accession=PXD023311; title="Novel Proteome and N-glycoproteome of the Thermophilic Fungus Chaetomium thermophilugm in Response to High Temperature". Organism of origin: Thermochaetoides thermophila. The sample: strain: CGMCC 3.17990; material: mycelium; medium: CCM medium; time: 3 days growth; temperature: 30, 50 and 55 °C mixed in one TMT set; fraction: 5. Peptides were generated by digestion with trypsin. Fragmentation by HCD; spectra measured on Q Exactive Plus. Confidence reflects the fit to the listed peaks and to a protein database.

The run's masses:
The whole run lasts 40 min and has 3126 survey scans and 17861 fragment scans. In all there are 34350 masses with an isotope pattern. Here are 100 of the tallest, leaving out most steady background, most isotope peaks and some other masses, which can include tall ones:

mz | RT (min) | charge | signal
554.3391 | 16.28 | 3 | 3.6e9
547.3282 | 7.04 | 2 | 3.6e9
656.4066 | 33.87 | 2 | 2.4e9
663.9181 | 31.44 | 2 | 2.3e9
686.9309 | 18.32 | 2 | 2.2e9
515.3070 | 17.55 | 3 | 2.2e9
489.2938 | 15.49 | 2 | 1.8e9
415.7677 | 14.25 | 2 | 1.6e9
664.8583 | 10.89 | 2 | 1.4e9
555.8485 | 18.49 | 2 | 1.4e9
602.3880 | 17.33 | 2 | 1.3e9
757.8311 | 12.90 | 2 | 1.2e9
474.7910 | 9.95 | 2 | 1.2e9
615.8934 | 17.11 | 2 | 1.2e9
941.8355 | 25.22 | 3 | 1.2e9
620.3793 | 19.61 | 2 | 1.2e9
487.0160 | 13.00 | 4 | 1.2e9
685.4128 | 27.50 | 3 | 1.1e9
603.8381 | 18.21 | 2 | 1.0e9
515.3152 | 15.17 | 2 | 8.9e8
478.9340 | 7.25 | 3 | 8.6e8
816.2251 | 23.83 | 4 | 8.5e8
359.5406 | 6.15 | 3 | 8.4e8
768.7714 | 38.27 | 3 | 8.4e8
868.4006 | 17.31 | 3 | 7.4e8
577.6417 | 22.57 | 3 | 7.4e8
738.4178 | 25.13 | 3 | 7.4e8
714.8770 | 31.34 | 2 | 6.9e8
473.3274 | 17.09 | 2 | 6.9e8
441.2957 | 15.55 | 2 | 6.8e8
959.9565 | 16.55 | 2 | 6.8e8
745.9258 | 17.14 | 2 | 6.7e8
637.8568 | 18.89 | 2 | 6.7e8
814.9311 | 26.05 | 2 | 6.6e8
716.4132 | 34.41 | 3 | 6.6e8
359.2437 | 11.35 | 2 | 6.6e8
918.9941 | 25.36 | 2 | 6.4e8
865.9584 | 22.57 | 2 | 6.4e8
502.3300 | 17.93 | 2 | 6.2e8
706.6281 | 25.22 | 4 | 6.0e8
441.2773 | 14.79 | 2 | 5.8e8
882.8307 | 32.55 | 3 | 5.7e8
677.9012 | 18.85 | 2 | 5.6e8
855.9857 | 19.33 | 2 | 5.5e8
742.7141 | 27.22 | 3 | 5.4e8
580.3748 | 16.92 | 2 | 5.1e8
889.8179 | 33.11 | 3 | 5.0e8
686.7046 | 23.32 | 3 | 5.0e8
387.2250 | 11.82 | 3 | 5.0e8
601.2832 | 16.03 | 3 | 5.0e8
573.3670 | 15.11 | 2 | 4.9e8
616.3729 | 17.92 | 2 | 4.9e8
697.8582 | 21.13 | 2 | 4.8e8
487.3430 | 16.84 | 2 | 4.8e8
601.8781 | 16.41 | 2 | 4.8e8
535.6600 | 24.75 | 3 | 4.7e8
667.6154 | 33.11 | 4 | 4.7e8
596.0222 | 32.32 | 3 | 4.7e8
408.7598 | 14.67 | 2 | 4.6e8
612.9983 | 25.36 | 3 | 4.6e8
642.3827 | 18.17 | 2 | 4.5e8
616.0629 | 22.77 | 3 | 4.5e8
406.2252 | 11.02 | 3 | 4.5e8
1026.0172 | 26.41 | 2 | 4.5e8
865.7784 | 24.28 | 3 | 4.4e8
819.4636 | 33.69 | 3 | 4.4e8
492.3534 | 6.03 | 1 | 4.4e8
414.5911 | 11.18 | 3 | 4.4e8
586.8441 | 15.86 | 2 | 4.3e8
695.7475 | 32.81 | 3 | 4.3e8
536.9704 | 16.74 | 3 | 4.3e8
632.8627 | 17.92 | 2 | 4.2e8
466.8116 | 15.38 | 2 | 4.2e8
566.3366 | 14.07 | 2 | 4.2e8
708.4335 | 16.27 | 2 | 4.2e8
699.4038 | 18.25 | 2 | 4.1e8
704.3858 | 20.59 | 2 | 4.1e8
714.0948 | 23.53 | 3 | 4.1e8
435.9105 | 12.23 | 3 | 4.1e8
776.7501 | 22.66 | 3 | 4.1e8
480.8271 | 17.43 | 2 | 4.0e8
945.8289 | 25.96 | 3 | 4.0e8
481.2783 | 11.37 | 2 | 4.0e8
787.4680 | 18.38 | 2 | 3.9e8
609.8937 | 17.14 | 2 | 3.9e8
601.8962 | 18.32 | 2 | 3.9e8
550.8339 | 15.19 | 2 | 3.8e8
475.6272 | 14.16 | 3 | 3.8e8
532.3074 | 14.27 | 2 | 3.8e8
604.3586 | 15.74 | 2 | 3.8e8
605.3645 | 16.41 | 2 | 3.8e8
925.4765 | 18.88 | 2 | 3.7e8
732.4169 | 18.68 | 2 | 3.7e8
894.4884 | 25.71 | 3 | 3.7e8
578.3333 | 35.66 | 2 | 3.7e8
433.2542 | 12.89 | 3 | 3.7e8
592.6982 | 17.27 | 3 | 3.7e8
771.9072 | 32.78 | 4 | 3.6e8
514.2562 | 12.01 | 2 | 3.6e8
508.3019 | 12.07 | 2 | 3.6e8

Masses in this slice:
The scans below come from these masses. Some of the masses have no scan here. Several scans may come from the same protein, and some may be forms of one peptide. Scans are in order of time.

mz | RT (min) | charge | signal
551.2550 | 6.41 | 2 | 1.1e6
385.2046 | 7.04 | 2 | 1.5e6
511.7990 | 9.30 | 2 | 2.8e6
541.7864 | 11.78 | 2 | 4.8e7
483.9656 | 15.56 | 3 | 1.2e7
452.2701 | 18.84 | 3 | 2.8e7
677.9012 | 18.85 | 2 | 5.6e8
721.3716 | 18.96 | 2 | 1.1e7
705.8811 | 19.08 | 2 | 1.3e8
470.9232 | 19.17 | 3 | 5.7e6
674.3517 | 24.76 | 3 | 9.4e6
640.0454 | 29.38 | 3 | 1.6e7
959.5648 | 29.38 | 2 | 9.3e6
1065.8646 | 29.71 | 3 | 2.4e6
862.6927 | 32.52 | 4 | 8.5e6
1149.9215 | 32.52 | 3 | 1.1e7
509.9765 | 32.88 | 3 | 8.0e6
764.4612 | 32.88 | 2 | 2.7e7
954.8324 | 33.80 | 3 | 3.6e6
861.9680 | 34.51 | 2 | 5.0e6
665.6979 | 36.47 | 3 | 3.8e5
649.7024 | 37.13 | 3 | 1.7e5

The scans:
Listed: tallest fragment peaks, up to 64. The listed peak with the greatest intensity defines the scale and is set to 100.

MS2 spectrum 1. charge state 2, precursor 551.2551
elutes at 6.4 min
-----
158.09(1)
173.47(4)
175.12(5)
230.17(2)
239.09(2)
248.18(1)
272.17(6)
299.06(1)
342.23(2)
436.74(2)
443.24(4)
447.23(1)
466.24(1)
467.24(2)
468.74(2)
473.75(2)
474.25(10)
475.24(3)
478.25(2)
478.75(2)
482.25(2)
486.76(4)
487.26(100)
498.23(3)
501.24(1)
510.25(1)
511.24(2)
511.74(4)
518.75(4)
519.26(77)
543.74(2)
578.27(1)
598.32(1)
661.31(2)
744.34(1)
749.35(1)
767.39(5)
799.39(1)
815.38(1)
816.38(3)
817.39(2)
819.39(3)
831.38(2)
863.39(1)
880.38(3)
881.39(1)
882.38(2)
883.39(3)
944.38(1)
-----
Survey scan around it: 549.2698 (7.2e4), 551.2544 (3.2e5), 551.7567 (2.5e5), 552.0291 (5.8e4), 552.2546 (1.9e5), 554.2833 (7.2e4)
Explained peaks:
mz,ion
175.12,y1 +R
447.23,y4 +ASN
578.27,y5 +M
158.09,y1-NH3
661.31,y6-CH4SO
749.35,b5-CH4SO
863.39,b6-CH4SO
519.26,p-CH4SO^2+
230.17,whole tag
Top hit: [TMT6plex]-M[Oxidation]M[Oxidation]MASNR [more likely than not]; else [TMT6plex]-M[Oxidation]MM[Oxidation]ASNR [less likely]; else [TMT6plex]-MM[Oxidation]M[Oxidation]ASNR [less likely]
From: Translocon Sec61/SecY plug domain-containing protein (CTHT_0069570, G0SHC8, Chaetomium thermophilum)

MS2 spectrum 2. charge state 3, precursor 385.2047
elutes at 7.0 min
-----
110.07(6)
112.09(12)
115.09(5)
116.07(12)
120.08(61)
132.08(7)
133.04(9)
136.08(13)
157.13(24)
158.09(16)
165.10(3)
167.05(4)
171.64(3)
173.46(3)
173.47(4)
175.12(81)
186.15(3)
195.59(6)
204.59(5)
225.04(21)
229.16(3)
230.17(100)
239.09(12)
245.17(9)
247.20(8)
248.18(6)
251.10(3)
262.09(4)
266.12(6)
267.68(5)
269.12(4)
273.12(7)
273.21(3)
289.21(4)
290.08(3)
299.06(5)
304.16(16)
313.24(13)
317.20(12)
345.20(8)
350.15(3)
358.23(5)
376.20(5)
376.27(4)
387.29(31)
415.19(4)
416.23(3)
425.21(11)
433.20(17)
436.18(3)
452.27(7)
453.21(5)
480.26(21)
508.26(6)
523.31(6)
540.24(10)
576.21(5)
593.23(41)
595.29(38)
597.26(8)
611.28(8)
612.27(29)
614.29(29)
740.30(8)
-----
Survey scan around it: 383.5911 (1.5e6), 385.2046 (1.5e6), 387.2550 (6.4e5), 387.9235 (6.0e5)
Explained peaks: no ion series assigned
Top hit: no reliable match

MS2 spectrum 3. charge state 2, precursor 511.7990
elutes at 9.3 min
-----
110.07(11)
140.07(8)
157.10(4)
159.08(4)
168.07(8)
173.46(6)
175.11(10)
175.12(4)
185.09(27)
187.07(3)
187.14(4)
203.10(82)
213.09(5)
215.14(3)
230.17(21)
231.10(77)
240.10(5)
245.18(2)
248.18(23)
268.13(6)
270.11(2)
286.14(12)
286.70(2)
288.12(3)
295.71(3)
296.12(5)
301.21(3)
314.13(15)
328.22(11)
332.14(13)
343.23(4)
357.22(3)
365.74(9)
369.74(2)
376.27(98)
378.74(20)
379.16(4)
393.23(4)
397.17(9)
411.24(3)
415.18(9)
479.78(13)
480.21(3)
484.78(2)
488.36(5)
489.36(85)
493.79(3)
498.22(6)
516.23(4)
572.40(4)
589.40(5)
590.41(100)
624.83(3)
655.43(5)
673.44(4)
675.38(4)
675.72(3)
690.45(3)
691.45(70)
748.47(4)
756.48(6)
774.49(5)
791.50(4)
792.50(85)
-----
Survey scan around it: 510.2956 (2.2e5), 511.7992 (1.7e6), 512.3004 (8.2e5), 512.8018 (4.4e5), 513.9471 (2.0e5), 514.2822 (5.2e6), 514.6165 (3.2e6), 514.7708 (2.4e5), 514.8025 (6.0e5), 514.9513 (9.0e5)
Explained peaks:
mz,ion
376.27,y1 +K[TMT6plex]
489.36,y2 +L
590.41,y3 +T
691.45,y4 +T
792.50,y5 +T
231.10,b2 +TE
332.14,b3 +T
572.40,y3-H2O
673.44,y4-H2O
774.49,y5-H2O
213.09,b2-H2O
314.13,b3-H2O
415.18,b4-H2O
516.23,b5-H2O
203.10,a2
187.14,internal TL-CO
215.14,internal TL
230.17,whole tag
Top hit: TETTTLK[TMT6plex] [almost certain]
From: mitochondrial processing peptidase (CTHT_0055060, G0SBW8, Chaetomium thermophilum)

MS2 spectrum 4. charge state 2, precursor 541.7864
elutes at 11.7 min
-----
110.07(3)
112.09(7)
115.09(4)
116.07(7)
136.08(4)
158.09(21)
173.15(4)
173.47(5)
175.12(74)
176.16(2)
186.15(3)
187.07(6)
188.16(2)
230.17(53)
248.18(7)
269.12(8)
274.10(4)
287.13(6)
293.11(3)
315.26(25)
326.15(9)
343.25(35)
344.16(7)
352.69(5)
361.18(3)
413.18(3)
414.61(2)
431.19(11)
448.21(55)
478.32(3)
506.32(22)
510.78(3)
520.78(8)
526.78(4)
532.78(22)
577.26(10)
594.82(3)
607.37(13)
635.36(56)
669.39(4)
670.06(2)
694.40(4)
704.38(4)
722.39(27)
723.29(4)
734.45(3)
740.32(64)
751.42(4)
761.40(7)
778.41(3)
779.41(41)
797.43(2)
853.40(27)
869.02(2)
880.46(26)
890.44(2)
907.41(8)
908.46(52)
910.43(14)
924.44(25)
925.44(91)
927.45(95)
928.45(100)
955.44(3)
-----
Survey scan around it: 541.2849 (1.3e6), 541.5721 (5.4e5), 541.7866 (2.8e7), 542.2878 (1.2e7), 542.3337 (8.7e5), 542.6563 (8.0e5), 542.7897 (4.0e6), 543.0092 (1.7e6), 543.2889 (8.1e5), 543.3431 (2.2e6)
Explained peaks:
mz,ion
175.12,y1 +R
361.18,y3 +GE
448.21,y4 +S
577.26,y5 +E
740.32,y6 +Y
343.25,b1 +[TMT6plex]-I
506.32,b2 +Y
635.36,b3 +E
722.39,b4 +S
779.41,b5 +G
908.46,b6 +E
158.09,y1-NH3
287.13,y2-NH3
344.16,y3-NH3
431.19,y4-NH3
723.29,y6-NH3
704.38,b4-H2O
761.40,b5-H2O
890.44,b6-H2O
315.26,a1
478.32,a2
607.37,a3
694.40,a4
751.42,a5
880.46,a6
532.78,p-H2O^2+
187.07,internal GE
274.10,internal ESG
293.11,internal YE
112.09,imm(R-NH3)
136.08,imm(Y)
230.17,whole tag
Top hit: [TMT6plex]-IYESGER [almost certain]
From: Protein transport protein SEC31 (CTHT_0002660, G0RZE3, Chaetomium thermophilum)

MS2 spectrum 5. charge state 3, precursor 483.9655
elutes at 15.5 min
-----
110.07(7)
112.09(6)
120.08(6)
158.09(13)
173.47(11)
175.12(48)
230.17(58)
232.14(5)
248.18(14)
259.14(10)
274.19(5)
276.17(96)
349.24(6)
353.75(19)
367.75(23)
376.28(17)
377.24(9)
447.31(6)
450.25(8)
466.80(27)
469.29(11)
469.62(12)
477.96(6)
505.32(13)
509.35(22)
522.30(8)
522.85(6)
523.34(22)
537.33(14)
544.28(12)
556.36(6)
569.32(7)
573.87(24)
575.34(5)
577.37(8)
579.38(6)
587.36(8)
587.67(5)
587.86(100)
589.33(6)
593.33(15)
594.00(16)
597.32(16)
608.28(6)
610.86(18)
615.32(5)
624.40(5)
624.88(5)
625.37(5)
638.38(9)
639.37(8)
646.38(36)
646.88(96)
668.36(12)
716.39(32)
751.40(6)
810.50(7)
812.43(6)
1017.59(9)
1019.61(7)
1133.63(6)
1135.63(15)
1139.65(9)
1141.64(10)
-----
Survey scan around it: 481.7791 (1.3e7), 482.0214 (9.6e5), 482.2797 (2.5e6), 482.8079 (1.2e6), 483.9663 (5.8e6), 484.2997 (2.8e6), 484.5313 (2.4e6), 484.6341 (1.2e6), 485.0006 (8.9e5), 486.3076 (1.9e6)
Explained peaks:
mz,ion
175.12,y1 +R
276.17,y2 +T
716.39,y6
537.33,y7^2+ +K[TMT6plex]
377.24,b1 +[TMT6plex]-F
367.75,b2^2+ +K[TMT6plex]
466.80,b4^2+ +PT
523.34,b5^2+ +I
587.86,b6^2+ +E
638.38,b7^2+ +T
158.09,y1-NH3
259.14,y2-NH3
349.24,a1
477.96,p-H2O^3+
556.36,internal K[TMT6plex]PT
112.09,imm(R-NH3)
120.08,imm(F)
230.17,whole tag
Top hit: [TMT6plex]-FK[TMT6plex]PTIETR [almost certain]
From: Alpha-acetolactate decarboxylase (CTHT_0019020, G0S2Z2, Chaetomium thermophilum)

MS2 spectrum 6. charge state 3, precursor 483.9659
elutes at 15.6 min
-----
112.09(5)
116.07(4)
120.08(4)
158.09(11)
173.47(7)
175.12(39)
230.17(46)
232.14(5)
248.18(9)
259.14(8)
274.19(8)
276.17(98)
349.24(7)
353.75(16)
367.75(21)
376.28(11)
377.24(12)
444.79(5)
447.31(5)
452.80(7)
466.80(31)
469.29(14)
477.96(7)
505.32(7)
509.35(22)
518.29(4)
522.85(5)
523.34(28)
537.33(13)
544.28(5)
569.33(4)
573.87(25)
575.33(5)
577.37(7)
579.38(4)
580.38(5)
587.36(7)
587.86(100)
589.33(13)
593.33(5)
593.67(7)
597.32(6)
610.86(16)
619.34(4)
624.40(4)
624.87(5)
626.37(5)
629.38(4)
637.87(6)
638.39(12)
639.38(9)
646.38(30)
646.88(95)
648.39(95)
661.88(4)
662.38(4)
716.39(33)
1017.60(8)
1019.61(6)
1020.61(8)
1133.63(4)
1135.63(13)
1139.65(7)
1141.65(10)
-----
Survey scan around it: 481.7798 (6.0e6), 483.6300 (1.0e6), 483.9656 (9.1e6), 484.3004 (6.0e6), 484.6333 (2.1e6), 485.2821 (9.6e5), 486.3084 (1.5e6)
The same precursor as scan 5 and at about the same time. Shared peaks include that scan's b4^2+, b5^2+, b6^2+, b7^2+, y1, y2, y6 and y7^2+.
Explained peaks:
mz,ion
175.12,y1 +R
276.17,y2 +T
518.29,y4 +IE
619.34,y5 +T
716.39,y6 +P
537.33,y7^2+ +K[TMT6plex]
377.24,b1 +[TMT6plex]-F
367.75,b2^2+ +K[TMT6plex]
466.80,b4^2+ +PT
523.34,b5^2+ +I
587.86,b6^2+ +E
638.39,b7^2+ +T
158.09,y1-NH3
259.14,y2-NH3
629.38,b7-H2O^2+
349.24,a1
477.96,p-H2O^3+
112.09,imm(R-NH3)
120.08,imm(F)
230.17,whole tag
Top hit: [TMT6plex]-FK[TMT6plex]PTIETR [almost certain]
From: Alpha-acetolactate decarboxylase (CTHT_0019020, G0S2Z2, Chaetomium thermophilum)

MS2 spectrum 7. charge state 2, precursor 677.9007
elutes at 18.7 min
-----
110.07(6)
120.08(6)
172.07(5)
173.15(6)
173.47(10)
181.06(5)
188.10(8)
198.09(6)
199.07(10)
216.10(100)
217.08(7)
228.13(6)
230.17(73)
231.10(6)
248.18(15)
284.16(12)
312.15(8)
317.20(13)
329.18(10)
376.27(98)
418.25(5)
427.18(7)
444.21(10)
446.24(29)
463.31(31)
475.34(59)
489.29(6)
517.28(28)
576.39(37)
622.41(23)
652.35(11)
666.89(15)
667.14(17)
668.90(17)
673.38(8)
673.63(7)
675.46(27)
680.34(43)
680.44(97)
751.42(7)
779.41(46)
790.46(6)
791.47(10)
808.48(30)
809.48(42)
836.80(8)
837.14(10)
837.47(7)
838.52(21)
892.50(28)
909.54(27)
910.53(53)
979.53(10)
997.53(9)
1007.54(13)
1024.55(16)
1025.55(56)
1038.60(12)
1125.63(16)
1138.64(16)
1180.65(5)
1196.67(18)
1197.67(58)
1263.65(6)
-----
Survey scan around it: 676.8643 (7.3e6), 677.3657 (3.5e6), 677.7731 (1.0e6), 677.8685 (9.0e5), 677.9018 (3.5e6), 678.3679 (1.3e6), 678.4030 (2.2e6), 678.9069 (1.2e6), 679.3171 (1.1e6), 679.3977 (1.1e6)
Explained peaks:
mz,ion
376.27,y1 +K[TMT6plex]
463.31,y2 +S
576.39,y3 +L
675.46,y4 +V
838.52,y5 +Y
1038.60,y7 +EA
317.20,b1 +[TMT6plex]-S
446.24,b2 +E
517.28,b3 +A
680.34,b4 +Y
779.41,b5 +V
892.50,b6 +L
979.53,b7 +S
418.25,a2
489.29,a3
652.35,a4
751.42,a5
668.90,p-H2O^2+
230.17,whole tag
Top hit: [TMT6plex]-SEAYVLSK[TMT6plex] [almost certain]
From: mitochondrial processing peptidase (CTHT_0055060, G0SBW8, Chaetomium thermophilum)

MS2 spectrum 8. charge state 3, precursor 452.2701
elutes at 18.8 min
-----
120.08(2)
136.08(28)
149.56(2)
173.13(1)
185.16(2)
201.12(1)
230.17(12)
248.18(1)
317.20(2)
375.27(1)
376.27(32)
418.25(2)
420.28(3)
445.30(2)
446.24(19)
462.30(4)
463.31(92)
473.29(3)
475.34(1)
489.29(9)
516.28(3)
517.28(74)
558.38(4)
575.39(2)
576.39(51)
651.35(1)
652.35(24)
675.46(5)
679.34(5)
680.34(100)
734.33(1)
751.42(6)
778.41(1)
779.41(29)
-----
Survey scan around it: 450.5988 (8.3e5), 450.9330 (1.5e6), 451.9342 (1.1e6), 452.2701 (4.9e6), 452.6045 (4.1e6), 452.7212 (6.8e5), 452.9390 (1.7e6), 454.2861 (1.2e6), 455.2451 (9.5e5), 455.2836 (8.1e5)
Same neutral mass as scan 7, at another charge and at about the same time. Recurring here: scan 7's b2, b3, b4, b5, y1, y2, y3 and y4.
Explained peaks:
mz,ion
376.27,y1 +K[TMT6plex]
463.31,y2 +S
576.39,y3 +L
675.46,y4 +V
317.20,b1 +[TMT6plex]-S
446.24,b2 +E
517.28,b3 +A
680.34,b4 +Y
779.41,b5 +V
445.30,y2-H2O
558.38,y3-H2O
418.25,a2
489.29,a3
652.35,a4
751.42,a5
173.13,internal LS-CO
201.12,internal LS
136.08,imm(Y)
230.17,whole tag
Top hit: [TMT6plex]-SEAYVLSK[TMT6plex] [almost certain]
From: mitochondrial processing peptidase (CTHT_0055060, G0SBW8, Chaetomium thermophilum)

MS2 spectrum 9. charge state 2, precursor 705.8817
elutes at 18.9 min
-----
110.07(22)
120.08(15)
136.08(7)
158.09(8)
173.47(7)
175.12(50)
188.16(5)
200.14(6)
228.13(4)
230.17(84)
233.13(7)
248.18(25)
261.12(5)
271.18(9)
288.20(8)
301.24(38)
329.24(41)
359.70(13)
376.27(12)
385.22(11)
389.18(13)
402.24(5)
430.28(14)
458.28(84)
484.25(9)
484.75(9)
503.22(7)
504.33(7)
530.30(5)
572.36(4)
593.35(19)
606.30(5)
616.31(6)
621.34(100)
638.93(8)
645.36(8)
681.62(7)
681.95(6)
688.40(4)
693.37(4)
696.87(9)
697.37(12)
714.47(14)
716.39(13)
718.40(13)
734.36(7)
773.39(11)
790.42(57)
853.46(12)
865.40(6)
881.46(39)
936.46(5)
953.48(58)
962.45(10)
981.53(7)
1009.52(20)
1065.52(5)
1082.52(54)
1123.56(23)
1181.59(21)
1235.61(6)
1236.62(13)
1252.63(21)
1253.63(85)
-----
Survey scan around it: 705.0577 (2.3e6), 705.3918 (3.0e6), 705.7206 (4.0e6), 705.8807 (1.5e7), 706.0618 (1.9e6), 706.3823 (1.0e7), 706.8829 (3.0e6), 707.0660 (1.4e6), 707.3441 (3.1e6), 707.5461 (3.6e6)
Explained peaks:
mz,ion
175.12,y1 +R
288.20,y2 +I
402.24,y3 +N
530.30,y4 +Q
693.37,y5 +Y
790.42,y6 +P
953.48,y7 +Y
1082.52,y8 +E
329.24,b1 +[TMT6plex]-V
458.28,b2 +E
621.34,b3 +Y
718.40,b4 +P
881.46,b5 +Y
1009.52,b6 +Q
1123.56,b7 +N
158.09,y1-NH3
271.18,y2-NH3
385.22,y3-NH3
773.39,y6-NH3
936.46,y7-NH3
301.24,a1
430.28,a2
593.35,a3
853.46,a5
981.53,a6
696.87,p-H2O^2+
697.37,p-NH3^2+
200.14,internal NI-CO
228.13,internal NI
233.13,internal YP-CO
261.12,internal YP
389.18,internal PYQ
503.22,internal PYQN
616.31,internal PYQNI
136.08,imm(Y)
230.17,whole tag
Top hit: [TMT6plex]-VEYPYQNIR [almost certain]
From: Cytochrome c oxidase subunit 13, mitochondrial (CTHT_0011870, G0S103, Chaetomium thermophilum)

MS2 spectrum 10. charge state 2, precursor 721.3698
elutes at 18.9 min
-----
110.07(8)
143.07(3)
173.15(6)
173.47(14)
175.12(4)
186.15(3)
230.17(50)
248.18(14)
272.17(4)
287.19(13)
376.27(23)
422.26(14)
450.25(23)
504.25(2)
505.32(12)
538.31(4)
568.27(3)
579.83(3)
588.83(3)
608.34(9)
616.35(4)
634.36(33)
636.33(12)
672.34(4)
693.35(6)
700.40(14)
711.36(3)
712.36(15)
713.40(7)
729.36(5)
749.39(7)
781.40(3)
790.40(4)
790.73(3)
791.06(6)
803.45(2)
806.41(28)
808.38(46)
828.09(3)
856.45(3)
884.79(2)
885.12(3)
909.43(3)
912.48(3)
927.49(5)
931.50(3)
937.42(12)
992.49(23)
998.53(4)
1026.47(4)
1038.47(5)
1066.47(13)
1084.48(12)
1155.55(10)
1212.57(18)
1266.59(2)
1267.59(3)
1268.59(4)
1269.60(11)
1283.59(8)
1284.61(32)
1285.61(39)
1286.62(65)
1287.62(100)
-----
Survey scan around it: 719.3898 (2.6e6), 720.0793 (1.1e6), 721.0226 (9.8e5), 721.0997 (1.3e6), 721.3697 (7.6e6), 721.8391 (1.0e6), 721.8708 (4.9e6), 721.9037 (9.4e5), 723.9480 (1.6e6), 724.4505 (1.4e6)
Explained peaks:
mz,ion
376.27,y1 +K[TMT6plex]
505.32,y2 +E
634.36,y3 +E
749.39,y4 +D
806.41,y5 +G
992.49,y6 +W
1155.55,y7 +Y
287.19,b1 +[TMT6plex]-G
450.25,b2 +Y
636.33,b3 +W
693.35,b4 +G
808.38,b5 +D
937.42,b6 +E
1066.47,b7 +E
616.35,y3-H2O
422.26,a2
608.34,a3
909.43,a6
1038.47,a7
712.36,p-H2O^2+
230.17,whole tag
Top hit: [TMT6plex]-GYWGDEEK[TMT6plex] [almost certain]
From: Long-chain fatty-acid-CoA ligase-like protein (CTHT_0014850, G0S1U5, Chaetomium thermophilum)

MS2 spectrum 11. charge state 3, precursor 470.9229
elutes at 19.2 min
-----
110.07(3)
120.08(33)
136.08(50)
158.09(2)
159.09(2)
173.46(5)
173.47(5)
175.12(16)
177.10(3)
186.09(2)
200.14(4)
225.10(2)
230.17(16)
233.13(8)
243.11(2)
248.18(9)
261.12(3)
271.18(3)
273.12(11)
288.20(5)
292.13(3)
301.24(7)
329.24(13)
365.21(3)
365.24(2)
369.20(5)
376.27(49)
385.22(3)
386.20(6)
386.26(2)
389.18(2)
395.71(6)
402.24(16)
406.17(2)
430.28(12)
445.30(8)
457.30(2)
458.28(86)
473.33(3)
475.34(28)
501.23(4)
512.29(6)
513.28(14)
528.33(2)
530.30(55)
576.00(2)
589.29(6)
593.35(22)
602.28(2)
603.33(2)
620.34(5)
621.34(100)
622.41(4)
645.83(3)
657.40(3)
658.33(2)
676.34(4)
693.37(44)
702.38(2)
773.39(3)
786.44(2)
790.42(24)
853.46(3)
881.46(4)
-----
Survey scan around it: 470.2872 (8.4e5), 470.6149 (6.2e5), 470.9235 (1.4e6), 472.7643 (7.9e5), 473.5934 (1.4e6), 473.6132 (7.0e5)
Same neutral mass as scan 9, in a different charge state and at about the same time. Recurring here: scan 9's b3, b5, y1, y2, y3, y4, y5 and y6.
Explained peaks:
mz,ion
175.12,y1 +R
288.20,y2 +I
402.24,y3 +N
530.30,y4 +Q
693.37,y5 +Y
790.42,y6 +P
395.71,y6^2+
329.24,b1 +[TMT6plex]-V
458.28,b2 +E
621.34,b3 +Y
881.46,b5 +PY
158.09,y1-NH3
271.18,y2-NH3
385.22,y3-NH3
512.29,y4-H2O
513.28,y4-NH3
676.34,y5-NH3
773.39,y6-NH3
603.33,b3-H2O
301.24,a1
430.28,a2
593.35,a3
853.46,a5
233.13,internal YP-CO
243.11,internal QN
261.12,internal YP
292.13,internal YQ
389.18,internal PYQ
406.17,internal YQN
136.08,imm(Y)
230.17,whole tag
Top hit: [TMT6plex]-VEYPYQNIR [almost certain]
From: Cytochrome c oxidase subunit 13, mitochondrial (CTHT_0011870, G0S103, Chaetomium thermophilum)

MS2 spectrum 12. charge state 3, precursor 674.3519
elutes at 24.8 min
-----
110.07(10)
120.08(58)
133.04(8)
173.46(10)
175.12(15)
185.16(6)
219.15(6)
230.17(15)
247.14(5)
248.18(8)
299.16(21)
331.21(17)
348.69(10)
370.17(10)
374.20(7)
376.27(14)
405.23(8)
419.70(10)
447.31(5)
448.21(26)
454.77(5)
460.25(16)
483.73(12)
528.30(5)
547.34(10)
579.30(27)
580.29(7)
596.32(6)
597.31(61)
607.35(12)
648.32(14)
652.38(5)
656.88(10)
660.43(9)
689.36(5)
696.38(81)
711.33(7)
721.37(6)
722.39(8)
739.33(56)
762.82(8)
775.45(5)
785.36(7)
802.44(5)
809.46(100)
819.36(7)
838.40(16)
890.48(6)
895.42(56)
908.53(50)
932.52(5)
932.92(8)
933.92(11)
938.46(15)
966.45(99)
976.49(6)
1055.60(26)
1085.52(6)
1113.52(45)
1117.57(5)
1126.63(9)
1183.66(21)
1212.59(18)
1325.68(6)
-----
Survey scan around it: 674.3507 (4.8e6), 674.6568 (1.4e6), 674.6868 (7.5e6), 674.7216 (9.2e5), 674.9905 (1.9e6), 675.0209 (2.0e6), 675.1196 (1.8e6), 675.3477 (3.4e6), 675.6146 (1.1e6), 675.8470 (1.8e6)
Explained peaks:
mz,ion
175.12,y1 +R
331.21,y3 +GV
460.25,y4 +E
597.31,y5 +H
299.16,y5^2+
696.38,y6 +V
348.69,y6^2+
809.46,y7 +I
405.23,y7^2+
908.53,y8 +V
454.77,y8^2+
1055.60,y9 +F
528.30,y9^2+
1126.63,y10 +A
1183.66,y11 +G
579.30,b3 +[TMT6plex]-YGE
739.33,b4 +C[Carbamidomethyl]
838.40,b5 +V
895.42,b6 +G
966.45,b7 +A
1113.52,b8 +F
1212.59,b9 +V
1325.68,b10 +I
711.33,a4
938.46,a7
1085.52,a8
219.15,internal FV-CO
247.14,internal FV
110.07,imm(H)
120.08,imm(F)
133.04,imm(C(cam))
230.17,whole tag
Top hit: [TMT6plex]-YGEC[Carbamidomethyl]VGAFVIVHEGVR [almost certain]
From: Long-chain fatty-acid-CoA ligase-like protein (CTHT_0014850, G0S1U5, Chaetomium thermophilum)

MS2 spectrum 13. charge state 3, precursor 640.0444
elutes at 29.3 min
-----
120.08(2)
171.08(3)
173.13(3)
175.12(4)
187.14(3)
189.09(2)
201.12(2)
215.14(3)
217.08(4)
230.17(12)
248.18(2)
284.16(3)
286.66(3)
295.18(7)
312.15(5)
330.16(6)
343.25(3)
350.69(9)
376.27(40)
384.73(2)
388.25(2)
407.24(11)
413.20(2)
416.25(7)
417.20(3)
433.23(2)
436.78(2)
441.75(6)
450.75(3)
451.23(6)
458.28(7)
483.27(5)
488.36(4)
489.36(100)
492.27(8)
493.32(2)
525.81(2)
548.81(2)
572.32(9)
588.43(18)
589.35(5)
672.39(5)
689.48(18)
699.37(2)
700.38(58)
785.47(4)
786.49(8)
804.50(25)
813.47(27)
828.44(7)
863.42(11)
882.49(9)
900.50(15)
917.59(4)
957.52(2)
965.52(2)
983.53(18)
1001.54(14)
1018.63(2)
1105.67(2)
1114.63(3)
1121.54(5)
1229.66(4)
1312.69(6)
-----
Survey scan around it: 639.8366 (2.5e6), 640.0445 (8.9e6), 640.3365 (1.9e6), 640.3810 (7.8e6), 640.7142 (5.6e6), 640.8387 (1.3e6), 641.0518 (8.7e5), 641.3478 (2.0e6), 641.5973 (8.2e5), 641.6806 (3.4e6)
Explained peaks:
mz,ion
376.27,y1 +K[TMT6plex]
489.36,y2 +I
588.43,y3 +V
689.48,y4 +T
804.50,y5 +D
917.59,y6 +L
1018.63,y7 +T
1105.67,y8 +S
343.25,b1 +[TMT6plex]-L
458.28,b2 +D
572.32,b3 +N
700.38,b4 +Q
813.47,b5 +L
900.50,b6 +S
1001.54,b7 +T
1114.63,b8 +L
1229.66,b9 +D
786.49,y5-H2O
882.49,b6-H2O
983.53,b7-H2O
1312.69,b10-H2O
672.39,a4
785.47,a5
171.08,internal ST-H2O
173.13,internal LS-CO
187.14,internal TL-CO
189.09,internal ST
201.12,internal LS
215.14,internal TL
217.08,internal DT
312.15,internal TLD-H2O
330.16,internal TLD
417.20,internal STLD
230.17,whole tag
Top hit: [TMT6plex]-LDNQLSTLDTVIK[TMT6plex] [almost certain]
From: Peroxisomal membrane protein PEX14 (CTHT_0043690, G0S8W7, Chaetomium thermophilum)

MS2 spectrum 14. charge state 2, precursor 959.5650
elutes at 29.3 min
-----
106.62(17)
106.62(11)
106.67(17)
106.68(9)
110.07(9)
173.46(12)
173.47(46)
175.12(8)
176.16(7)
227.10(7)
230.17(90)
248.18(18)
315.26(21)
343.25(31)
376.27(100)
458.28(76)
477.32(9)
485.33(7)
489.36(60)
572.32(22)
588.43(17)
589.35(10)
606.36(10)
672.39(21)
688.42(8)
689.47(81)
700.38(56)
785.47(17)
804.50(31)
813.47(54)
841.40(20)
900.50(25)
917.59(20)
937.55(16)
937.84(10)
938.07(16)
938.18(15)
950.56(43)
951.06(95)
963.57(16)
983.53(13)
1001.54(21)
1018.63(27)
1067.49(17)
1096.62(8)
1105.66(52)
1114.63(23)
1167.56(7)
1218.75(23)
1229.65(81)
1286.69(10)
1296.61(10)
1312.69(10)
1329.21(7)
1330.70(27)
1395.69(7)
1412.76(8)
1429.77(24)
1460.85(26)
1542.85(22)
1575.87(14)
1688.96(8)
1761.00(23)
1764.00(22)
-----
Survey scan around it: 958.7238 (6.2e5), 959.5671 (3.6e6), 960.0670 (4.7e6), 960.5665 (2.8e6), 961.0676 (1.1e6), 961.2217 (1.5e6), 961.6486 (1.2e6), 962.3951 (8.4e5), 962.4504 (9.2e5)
Same neutral mass as scan 13, in a different charge state and at about the same time. Recurring here: scan 13's y1, y2, y3, y4, y5, y6, y7 and y8.
Explained peaks:
mz,ion
376.27,y1 +K[TMT6plex]
489.36,y2 +I
588.43,y3 +V
689.47,y4 +T
804.50,y5 +D
917.59,y6 +L
1018.63,y7 +T
1105.66,y8 +S
1218.75,y9 +L
1460.85,y11 +NQ
1575.87,y12 +D
343.25,b1 +[TMT6plex]-L
458.28,b2 +D
572.32,b3 +N
700.38,b4 +Q
813.47,b5 +L
900.50,b6 +S
1001.54,b7 +T
1114.63,b8 +L
1229.65,b9 +D
1330.70,b10 +T
1429.77,b11 +V
1542.85,b12 +I
983.53,b7-H2O
1096.62,b8-H2O
1312.69,b10-H2O
1412.76,b11-NH3
315.26,a1
785.47,a5
950.56,p-H2O^2+
951.06,p-NH3^2+
230.17,whole tag
Top hit: [TMT6plex]-LDNQLSTLDTVIK[TMT6plex] [almost certain]
From: Peroxisomal membrane protein PEX14 (CTHT_0043690, G0S8W7, Chaetomium thermophilum)

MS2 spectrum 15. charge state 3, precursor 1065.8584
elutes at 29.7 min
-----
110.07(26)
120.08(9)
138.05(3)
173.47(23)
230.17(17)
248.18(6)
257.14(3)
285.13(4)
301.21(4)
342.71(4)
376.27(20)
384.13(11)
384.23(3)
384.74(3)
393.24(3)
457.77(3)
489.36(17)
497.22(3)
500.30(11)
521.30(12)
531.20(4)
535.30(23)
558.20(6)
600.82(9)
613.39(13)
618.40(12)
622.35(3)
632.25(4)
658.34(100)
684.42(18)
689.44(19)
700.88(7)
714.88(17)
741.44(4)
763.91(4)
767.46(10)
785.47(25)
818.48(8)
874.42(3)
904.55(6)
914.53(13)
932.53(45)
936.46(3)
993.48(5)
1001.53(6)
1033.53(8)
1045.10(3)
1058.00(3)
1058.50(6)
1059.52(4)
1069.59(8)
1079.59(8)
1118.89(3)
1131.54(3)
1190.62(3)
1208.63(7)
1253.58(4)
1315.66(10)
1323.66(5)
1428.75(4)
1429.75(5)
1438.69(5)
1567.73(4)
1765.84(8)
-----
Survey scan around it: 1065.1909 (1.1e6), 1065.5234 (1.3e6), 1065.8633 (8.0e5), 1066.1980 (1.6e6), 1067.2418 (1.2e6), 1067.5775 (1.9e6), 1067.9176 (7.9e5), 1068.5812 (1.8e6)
Explained peaks:
mz,ion
376.27,y1 +K[TMT6plex]
489.36,y2 +L
618.40,y3 +E
689.44,y4 +A
818.48,y5 +E
1079.59,y7 +FN
1208.63,y8 +E
1323.66,y9 +D
1438.69,y10 +D
1567.73,y11 +E
1765.84,y13 +PT
301.21,b1 +[TMT6plex]-A
500.30,b3 +AQ
613.39,b4 +I
684.42,b5 +A
785.47,b6 +T
932.53,b7 +F
1069.59,b8 +H
535.30,b8^2+
600.82,b9^2+ +M
1315.66,b10 +D
658.34,b10^2+
1428.75,b11 +L
714.88,b11^2+
993.48,b16^2+
1058.00,b17^2+ +E
1131.54,b18^2+ +F
1190.62,y8-H2O
874.42,y13-H2O^2+
767.46,b6-H2O
914.53,b7-H2O
904.55,a7
1059.52,p-NH3^3+
257.14,internal FH-CO
285.13,internal FH
384.13,internal HMD
497.22,internal HMDL
531.20,internal FHMD
558.20,internal PTEDD
110.07,imm(H)
120.08,imm(F)
230.17,whole tag
1058.50,b17^2+ isotope
1429.75,b11 isotope
Top hit: [TMT6plex]-AAQIATFHMDLPTEDDEFNEAELK[TMT6plex] selected as M+2 [almost certain]
From: Alpha-acetolactate decarboxylase (CTHT_0019020, G0S2Z2, Chaetomium thermophilum)

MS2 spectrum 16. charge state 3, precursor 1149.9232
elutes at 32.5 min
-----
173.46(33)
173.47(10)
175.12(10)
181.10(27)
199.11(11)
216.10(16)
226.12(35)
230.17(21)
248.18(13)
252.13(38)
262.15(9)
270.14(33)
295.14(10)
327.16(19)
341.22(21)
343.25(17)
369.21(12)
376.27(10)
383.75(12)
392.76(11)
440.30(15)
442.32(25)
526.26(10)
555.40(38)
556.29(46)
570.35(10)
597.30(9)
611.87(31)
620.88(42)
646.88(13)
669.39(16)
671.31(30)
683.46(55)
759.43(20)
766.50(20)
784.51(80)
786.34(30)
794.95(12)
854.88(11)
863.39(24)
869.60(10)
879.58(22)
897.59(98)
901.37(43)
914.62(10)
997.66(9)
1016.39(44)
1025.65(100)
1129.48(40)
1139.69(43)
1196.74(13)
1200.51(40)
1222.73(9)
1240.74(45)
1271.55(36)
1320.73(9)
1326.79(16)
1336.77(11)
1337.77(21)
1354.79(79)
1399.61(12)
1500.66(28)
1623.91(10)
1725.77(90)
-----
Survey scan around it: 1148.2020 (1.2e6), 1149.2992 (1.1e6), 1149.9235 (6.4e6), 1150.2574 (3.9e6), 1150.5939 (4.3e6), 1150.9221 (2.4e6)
Explained peaks:
mz,ion
175.12,y1 +R
262.15,y2 +S
556.29,y4 +FF
671.31,y5 +D
786.34,y6 +D
901.37,y7 +D
1016.39,y8 +D
1129.48,y9 +L
1200.51,y10 +A
1271.55,y11 +A
1399.61,y12 +Q
1500.66,y13 +T
1725.77,y15 +PQ
863.39,y15^2+
343.25,b1 +[TMT6plex]-I
442.32,b2 +V
555.40,b3 +I
683.46,b4 +Q
784.51,b5 +T
897.59,b6 +L
1025.65,b7 +Q
1139.69,b8 +N
1240.74,b9 +T
1354.79,b10 +N
1623.91,b13 +PTA
854.88,y15-NH3^2+
766.50,b5-H2O
879.58,b6-H2O
1222.73,b9-H2O
1336.77,b10-H2O
1337.77,b10-NH3
869.60,a6
997.66,a7
1326.79,a10
181.10,internal PT-H2O
199.11,internal PT
216.10,internal NT
226.12,internal PQ
252.13,internal PTA-H2O
270.14,internal PTA
327.16,internal PQT
341.22,internal VIQ
369.21,internal PTAV
526.26,internal PQTQA
597.30,internal PQTQAA
230.17,whole tag
Top hit: [TMT6plex]-IVIQTLQNTNPTAVPQTQAALDDDDFFSR [almost certain]
From: Protein transport protein SEC31 (CTHT_0002660, G0RZE3, Chaetomium thermophilum)

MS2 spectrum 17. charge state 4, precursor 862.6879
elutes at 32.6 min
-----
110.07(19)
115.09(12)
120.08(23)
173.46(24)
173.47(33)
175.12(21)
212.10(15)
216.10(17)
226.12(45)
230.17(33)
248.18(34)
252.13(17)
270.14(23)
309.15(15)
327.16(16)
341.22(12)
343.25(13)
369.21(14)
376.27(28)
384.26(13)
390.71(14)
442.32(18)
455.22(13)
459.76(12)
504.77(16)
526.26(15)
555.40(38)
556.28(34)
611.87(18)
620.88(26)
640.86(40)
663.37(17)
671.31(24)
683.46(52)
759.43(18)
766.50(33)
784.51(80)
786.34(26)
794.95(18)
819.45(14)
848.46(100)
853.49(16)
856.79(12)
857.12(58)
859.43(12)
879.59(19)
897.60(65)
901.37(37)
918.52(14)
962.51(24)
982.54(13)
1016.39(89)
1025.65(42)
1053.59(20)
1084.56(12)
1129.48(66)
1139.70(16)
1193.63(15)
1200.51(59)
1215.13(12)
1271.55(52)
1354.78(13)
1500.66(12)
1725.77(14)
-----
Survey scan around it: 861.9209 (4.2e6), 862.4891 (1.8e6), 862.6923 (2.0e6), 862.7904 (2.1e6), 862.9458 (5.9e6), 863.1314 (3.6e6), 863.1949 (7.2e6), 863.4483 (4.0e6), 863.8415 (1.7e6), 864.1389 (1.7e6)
Same neutral mass as scan 16, at another charge and at about the same time. Recurring here: that scan's y6, y7, y8, y9, y10, y11, y13 and y15.
Explained peaks:
mz,ion
175.12,y1 +R
556.28,y4 +FFS
671.31,y5 +D
786.34,y6 +D
901.37,y7 +D
1016.39,y8 +D
1129.48,y9 +L
1200.51,y10 +A
1271.55,y11 +A
1500.66,y13 +TQ
1725.77,y15 +PQ
343.25,b1 +[TMT6plex]-I
442.32,b2 +V
555.40,b3 +I
683.46,b4 +Q
784.51,b5 +T
897.60,b6 +L
1025.65,b7 +Q
1139.70,b8 +N
1354.78,b10 +TN
766.50,b5-H2O
879.59,b6-H2O
212.10,internal NP
216.10,internal NT
226.12,internal PQ
252.13,internal PTA-H2O
270.14,internal PTA
309.15,internal PQT-H2O
327.16,internal PQT
341.22,internal VIQ
369.21,internal PTAV
455.22,internal PQTQ
526.26,internal PQTQA
120.08,imm(F)
230.17,whole tag
Top hit: [TMT6plex]-IVIQTLQNTNPTAVPQTQAALDDDDFFSR [highly likely]
From: Protein transport protein SEC31 (CTHT_0002660, G0RZE3, Chaetomium thermophilum)

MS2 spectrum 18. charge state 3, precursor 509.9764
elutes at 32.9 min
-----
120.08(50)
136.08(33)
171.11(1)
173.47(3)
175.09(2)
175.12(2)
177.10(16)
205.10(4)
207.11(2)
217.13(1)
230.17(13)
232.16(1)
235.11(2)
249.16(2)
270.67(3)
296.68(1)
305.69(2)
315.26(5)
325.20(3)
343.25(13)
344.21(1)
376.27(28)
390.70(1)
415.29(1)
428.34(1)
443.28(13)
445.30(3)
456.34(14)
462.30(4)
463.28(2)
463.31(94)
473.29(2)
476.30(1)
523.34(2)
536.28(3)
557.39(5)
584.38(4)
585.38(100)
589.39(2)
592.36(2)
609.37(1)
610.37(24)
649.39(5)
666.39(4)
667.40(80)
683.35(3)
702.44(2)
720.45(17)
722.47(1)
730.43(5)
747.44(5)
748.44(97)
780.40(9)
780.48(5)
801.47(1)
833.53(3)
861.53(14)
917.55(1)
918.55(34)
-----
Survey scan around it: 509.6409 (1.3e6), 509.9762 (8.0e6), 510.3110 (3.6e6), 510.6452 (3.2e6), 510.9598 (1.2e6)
Explained peaks:
mz,ion
376.27,y1 +K[TMT6plex]
463.31,y2 +S
232.16,y2^2+
610.37,y3 +F
305.69,y3^2+
667.40,y4 +G
780.48,y5 +L
343.25,b1 +[TMT6plex]-I
456.34,b2 +I
585.38,b3 +E
748.44,b4 +Y
861.53,b5 +L
918.55,b6 +G
445.30,y2-H2O
592.36,y3-H2O
296.68,y3-H2O^2+
649.39,y4-H2O
325.20,y4-H2O^2+
730.43,b4-H2O
315.26,a1
428.34,a2
557.39,a3
720.45,a4
833.53,a5
171.11,internal LG
177.10,internal GF-CO
205.10,internal GF
207.11,internal FS-CO
235.11,internal FS
120.08,imm(F)
136.08,imm(Y)
230.17,whole tag
Top hit: [TMT6plex]-IIEYLGFSK[TMT6plex] [almost certain]
From: Protein transport protein SEC31 (CTHT_0002660, G0RZE3, Chaetomium thermophilum)

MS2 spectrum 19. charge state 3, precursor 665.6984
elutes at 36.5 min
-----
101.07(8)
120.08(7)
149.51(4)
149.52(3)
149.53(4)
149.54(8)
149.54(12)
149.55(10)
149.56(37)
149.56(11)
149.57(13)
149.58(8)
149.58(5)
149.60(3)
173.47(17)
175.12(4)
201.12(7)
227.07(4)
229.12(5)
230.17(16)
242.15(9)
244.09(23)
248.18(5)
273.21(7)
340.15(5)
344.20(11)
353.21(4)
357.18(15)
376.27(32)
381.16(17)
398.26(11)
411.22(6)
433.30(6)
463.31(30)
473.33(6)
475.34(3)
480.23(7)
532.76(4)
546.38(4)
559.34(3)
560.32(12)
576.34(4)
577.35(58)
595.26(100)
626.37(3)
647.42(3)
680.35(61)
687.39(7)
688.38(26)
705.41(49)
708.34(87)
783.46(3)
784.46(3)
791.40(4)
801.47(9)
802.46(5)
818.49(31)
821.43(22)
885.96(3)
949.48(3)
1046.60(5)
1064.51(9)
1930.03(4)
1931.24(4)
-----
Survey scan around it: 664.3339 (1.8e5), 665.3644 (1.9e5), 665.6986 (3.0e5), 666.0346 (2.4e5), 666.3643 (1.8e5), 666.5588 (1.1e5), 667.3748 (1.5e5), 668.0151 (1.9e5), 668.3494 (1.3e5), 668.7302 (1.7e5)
Explained peaks:
mz,ion
376.27,y1 +K[TMT6plex]
463.31,y2 +S
577.35,y3 +N
705.41,y4 +Q
353.21,y4^2+
818.49,y5 +L
1046.60,y7 +DI
381.16,b1 +[TMT6plex]-C[Trioxidation]
480.23,b2 +V
595.26,b3 +D
708.34,b4 +I
821.43,b5 +L
949.48,b6 +Q
1064.51,b7 +D
559.34,y3-H2O
560.32,y3-NH3
687.39,y4-H2O
688.38,y4-NH3
344.20,y4-H2O^2+
801.47,y5-NH3
680.35,a4
201.12,internal DI-CO
229.12,internal DI
242.15,internal LQ
244.09,internal QD
357.18,internal LQD
101.07,imm(Q)
230.17,whole tag
Top hit: [TMT6plex]-C[Trioxidation]VDILQDILQNSK[TMT6plex] [highly likely]
From: mitochondrial processing peptidase (CTHT_0055060, G0SBW8, Chaetomium thermophilum)

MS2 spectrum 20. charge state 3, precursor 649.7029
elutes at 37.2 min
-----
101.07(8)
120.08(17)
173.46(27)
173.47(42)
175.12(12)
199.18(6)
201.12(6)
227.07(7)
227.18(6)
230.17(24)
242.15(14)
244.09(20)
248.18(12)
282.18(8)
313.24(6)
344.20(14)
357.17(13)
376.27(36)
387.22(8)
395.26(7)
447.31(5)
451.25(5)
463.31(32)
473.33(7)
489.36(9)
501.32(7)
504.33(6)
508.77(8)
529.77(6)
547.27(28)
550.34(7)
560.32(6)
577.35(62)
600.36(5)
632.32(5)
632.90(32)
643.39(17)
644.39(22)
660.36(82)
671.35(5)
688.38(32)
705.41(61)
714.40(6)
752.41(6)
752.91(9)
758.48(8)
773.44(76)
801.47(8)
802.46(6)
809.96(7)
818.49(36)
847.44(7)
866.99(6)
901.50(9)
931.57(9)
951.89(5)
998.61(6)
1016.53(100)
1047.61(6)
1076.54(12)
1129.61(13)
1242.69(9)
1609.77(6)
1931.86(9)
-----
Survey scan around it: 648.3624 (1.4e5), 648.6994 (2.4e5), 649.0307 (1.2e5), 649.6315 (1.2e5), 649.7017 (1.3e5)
Relative to scan 19, this peptide measures about 47.99 Da lighter. Recurring here: scan 19's y1, y2, y3, y4 and y5. Shifted by that mass: scan 19's b3 to 547.27, b4 to 660.36, b5 to 773.44, b6 to 901.50, b7 to 1016.53.
Explained peaks:
mz,ion
376.27,y1 +K[TMT6plex]
463.31,y2 +S
577.35,y3 +N
705.41,y4 +Q
818.49,y5 +L
931.57,y6 +I
547.27,b3 +[TMT6plex]-CVD
660.36,b4 +I
773.44,b5 +L
901.50,b6 +Q
1016.53,b7 +D
1129.61,b8 +I
1242.69,b9 +L
560.32,y3-NH3
688.38,y4-NH3
344.20,y4-H2O^2+
801.47,y5-NH3
199.18,internal IL-CO
227.18,internal IL
242.15,internal LQ
244.09,internal QD
357.17,internal LQD
101.07,imm(Q)
230.17,whole tag
Top hit: [TMT6plex]-CVDILQDILQNSK[TMT6plex] [almost certain]
From: mitochondrial processing peptidase (CTHT_0055060, G0SBW8, Chaetomium thermophilum)

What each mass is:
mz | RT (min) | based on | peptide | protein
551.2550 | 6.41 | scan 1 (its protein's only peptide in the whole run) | [TMT6plex]-M[Oxidation]M[Oxidation]MASNR (site uncertain) | Translocon Sec61/SecY plug domain-containing protein (G0SHC8) (rests on one peptide)
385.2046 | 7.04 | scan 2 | unknown | -
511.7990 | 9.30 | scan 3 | TETTTLK[TMT6plex] | mitochondrial processing peptidase (G0SBW8)
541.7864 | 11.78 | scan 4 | [TMT6plex]-IYESGER | Protein transport protein SEC31 (G0RZE3)
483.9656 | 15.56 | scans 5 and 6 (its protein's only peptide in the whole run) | [TMT6plex]-FK[TMT6plex]PTIETR | Alpha-acetolactate decarboxylase (G0S2Z2) (rests on one peptide)
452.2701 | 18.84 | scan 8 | [TMT6plex]-SEAYVLSK[TMT6plex] | mitochondrial processing peptidase (G0SBW8)
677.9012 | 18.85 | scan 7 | [TMT6plex]-SEAYVLSK[TMT6plex] | mitochondrial processing peptidase (G0SBW8)
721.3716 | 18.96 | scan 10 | [TMT6plex]-GYWGDEEK[TMT6plex] | Long-chain fatty-acid-CoA ligase-like protein (G0S1U5)
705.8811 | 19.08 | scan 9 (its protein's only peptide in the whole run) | [TMT6plex]-VEYPYQNIR | Cytochrome c oxidase subunit 13, mitochondrial (G0S103) (rests on one peptide)
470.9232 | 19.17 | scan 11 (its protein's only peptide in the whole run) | [TMT6plex]-VEYPYQNIR | Cytochrome c oxidase subunit 13, mitochondrial (G0S103) (rests on one peptide)
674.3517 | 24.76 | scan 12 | [TMT6plex]-YGEC[Carbamidomethyl]VGAFVIVHEGVR | Long-chain fatty-acid-CoA ligase-like protein (G0S1U5)
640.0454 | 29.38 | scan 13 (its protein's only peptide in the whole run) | [TMT6plex]-LDNQLSTLDTVIK[TMT6plex] | Peroxisomal membrane protein PEX14 (G0S8W7) (rests on one peptide)
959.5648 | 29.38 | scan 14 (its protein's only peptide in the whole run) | [TMT6plex]-LDNQLSTLDTVIK[TMT6plex] | Peroxisomal membrane protein PEX14 (G0S8W7) (rests on one peptide)
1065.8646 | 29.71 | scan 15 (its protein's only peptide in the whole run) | [TMT6plex]-AAQIATFHMDLPTEDDEFNEAELK[TMT6plex] selected as M+2 | Alpha-acetolactate decarboxylase (G0S2Z2) (rests on one peptide)
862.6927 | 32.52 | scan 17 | [TMT6plex]-IVIQTLQNTNPTAVPQTQAALDDDDFFSR | Protein transport protein SEC31 (G0RZE3)
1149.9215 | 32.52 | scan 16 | [TMT6plex]-IVIQTLQNTNPTAVPQTQAALDDDDFFSR | Protein transport protein SEC31 (G0RZE3)
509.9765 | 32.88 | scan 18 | [TMT6plex]-IIEYLGFSK[TMT6plex] | Protein transport protein SEC31 (G0RZE3)
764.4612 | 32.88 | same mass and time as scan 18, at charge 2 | [TMT6plex]-IIEYLGFSK[TMT6plex] | Protein transport protein SEC31 (G0RZE3)
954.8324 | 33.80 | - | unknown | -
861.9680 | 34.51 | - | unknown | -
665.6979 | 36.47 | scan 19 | [TMT6plex]-C[Trioxidation]VDILQDILQNSK[TMT6plex] | mitochondrial processing peptidase (G0SBW8)
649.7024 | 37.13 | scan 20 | [TMT6plex]-CVDILQDILQNSK[TMT6plex] | mitochondrial processing peptidase (G0SBW8)

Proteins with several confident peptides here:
- Scans 3, 7, 8, 19 and 20: 3 peptides of mitochondrial processing peptidase (CTHT_0055060, G0SBW8, Chaetomium thermophilum). These scans cover residues 41-47, 174-186 and 291-298 of its 513 residues.
- Scans 4, 16, 17 and 18: 3 peptides of Protein transport protein SEC31 (CTHT_0002660, G0RZE3, Chaetomium thermophilum). These scans cover residues 322-350, 463-471 and 656-662 of its 1235 residues.
- Scans 5, 6 and 15: 2 peptides of Alpha-acetolactate decarboxylase (CTHT_0019020, G0S2Z2, Chaetomium thermophilum). These scans cover residues 82-89 and 204-227 of its 238 residues.
- Scans 10 and 12: 2 peptides of Long-chain fatty-acid-CoA ligase-like protein (CTHT_0014850, G0S1U5, Chaetomium thermophilum). These scans cover residues 511-518 and 596-611 of its 681 residues.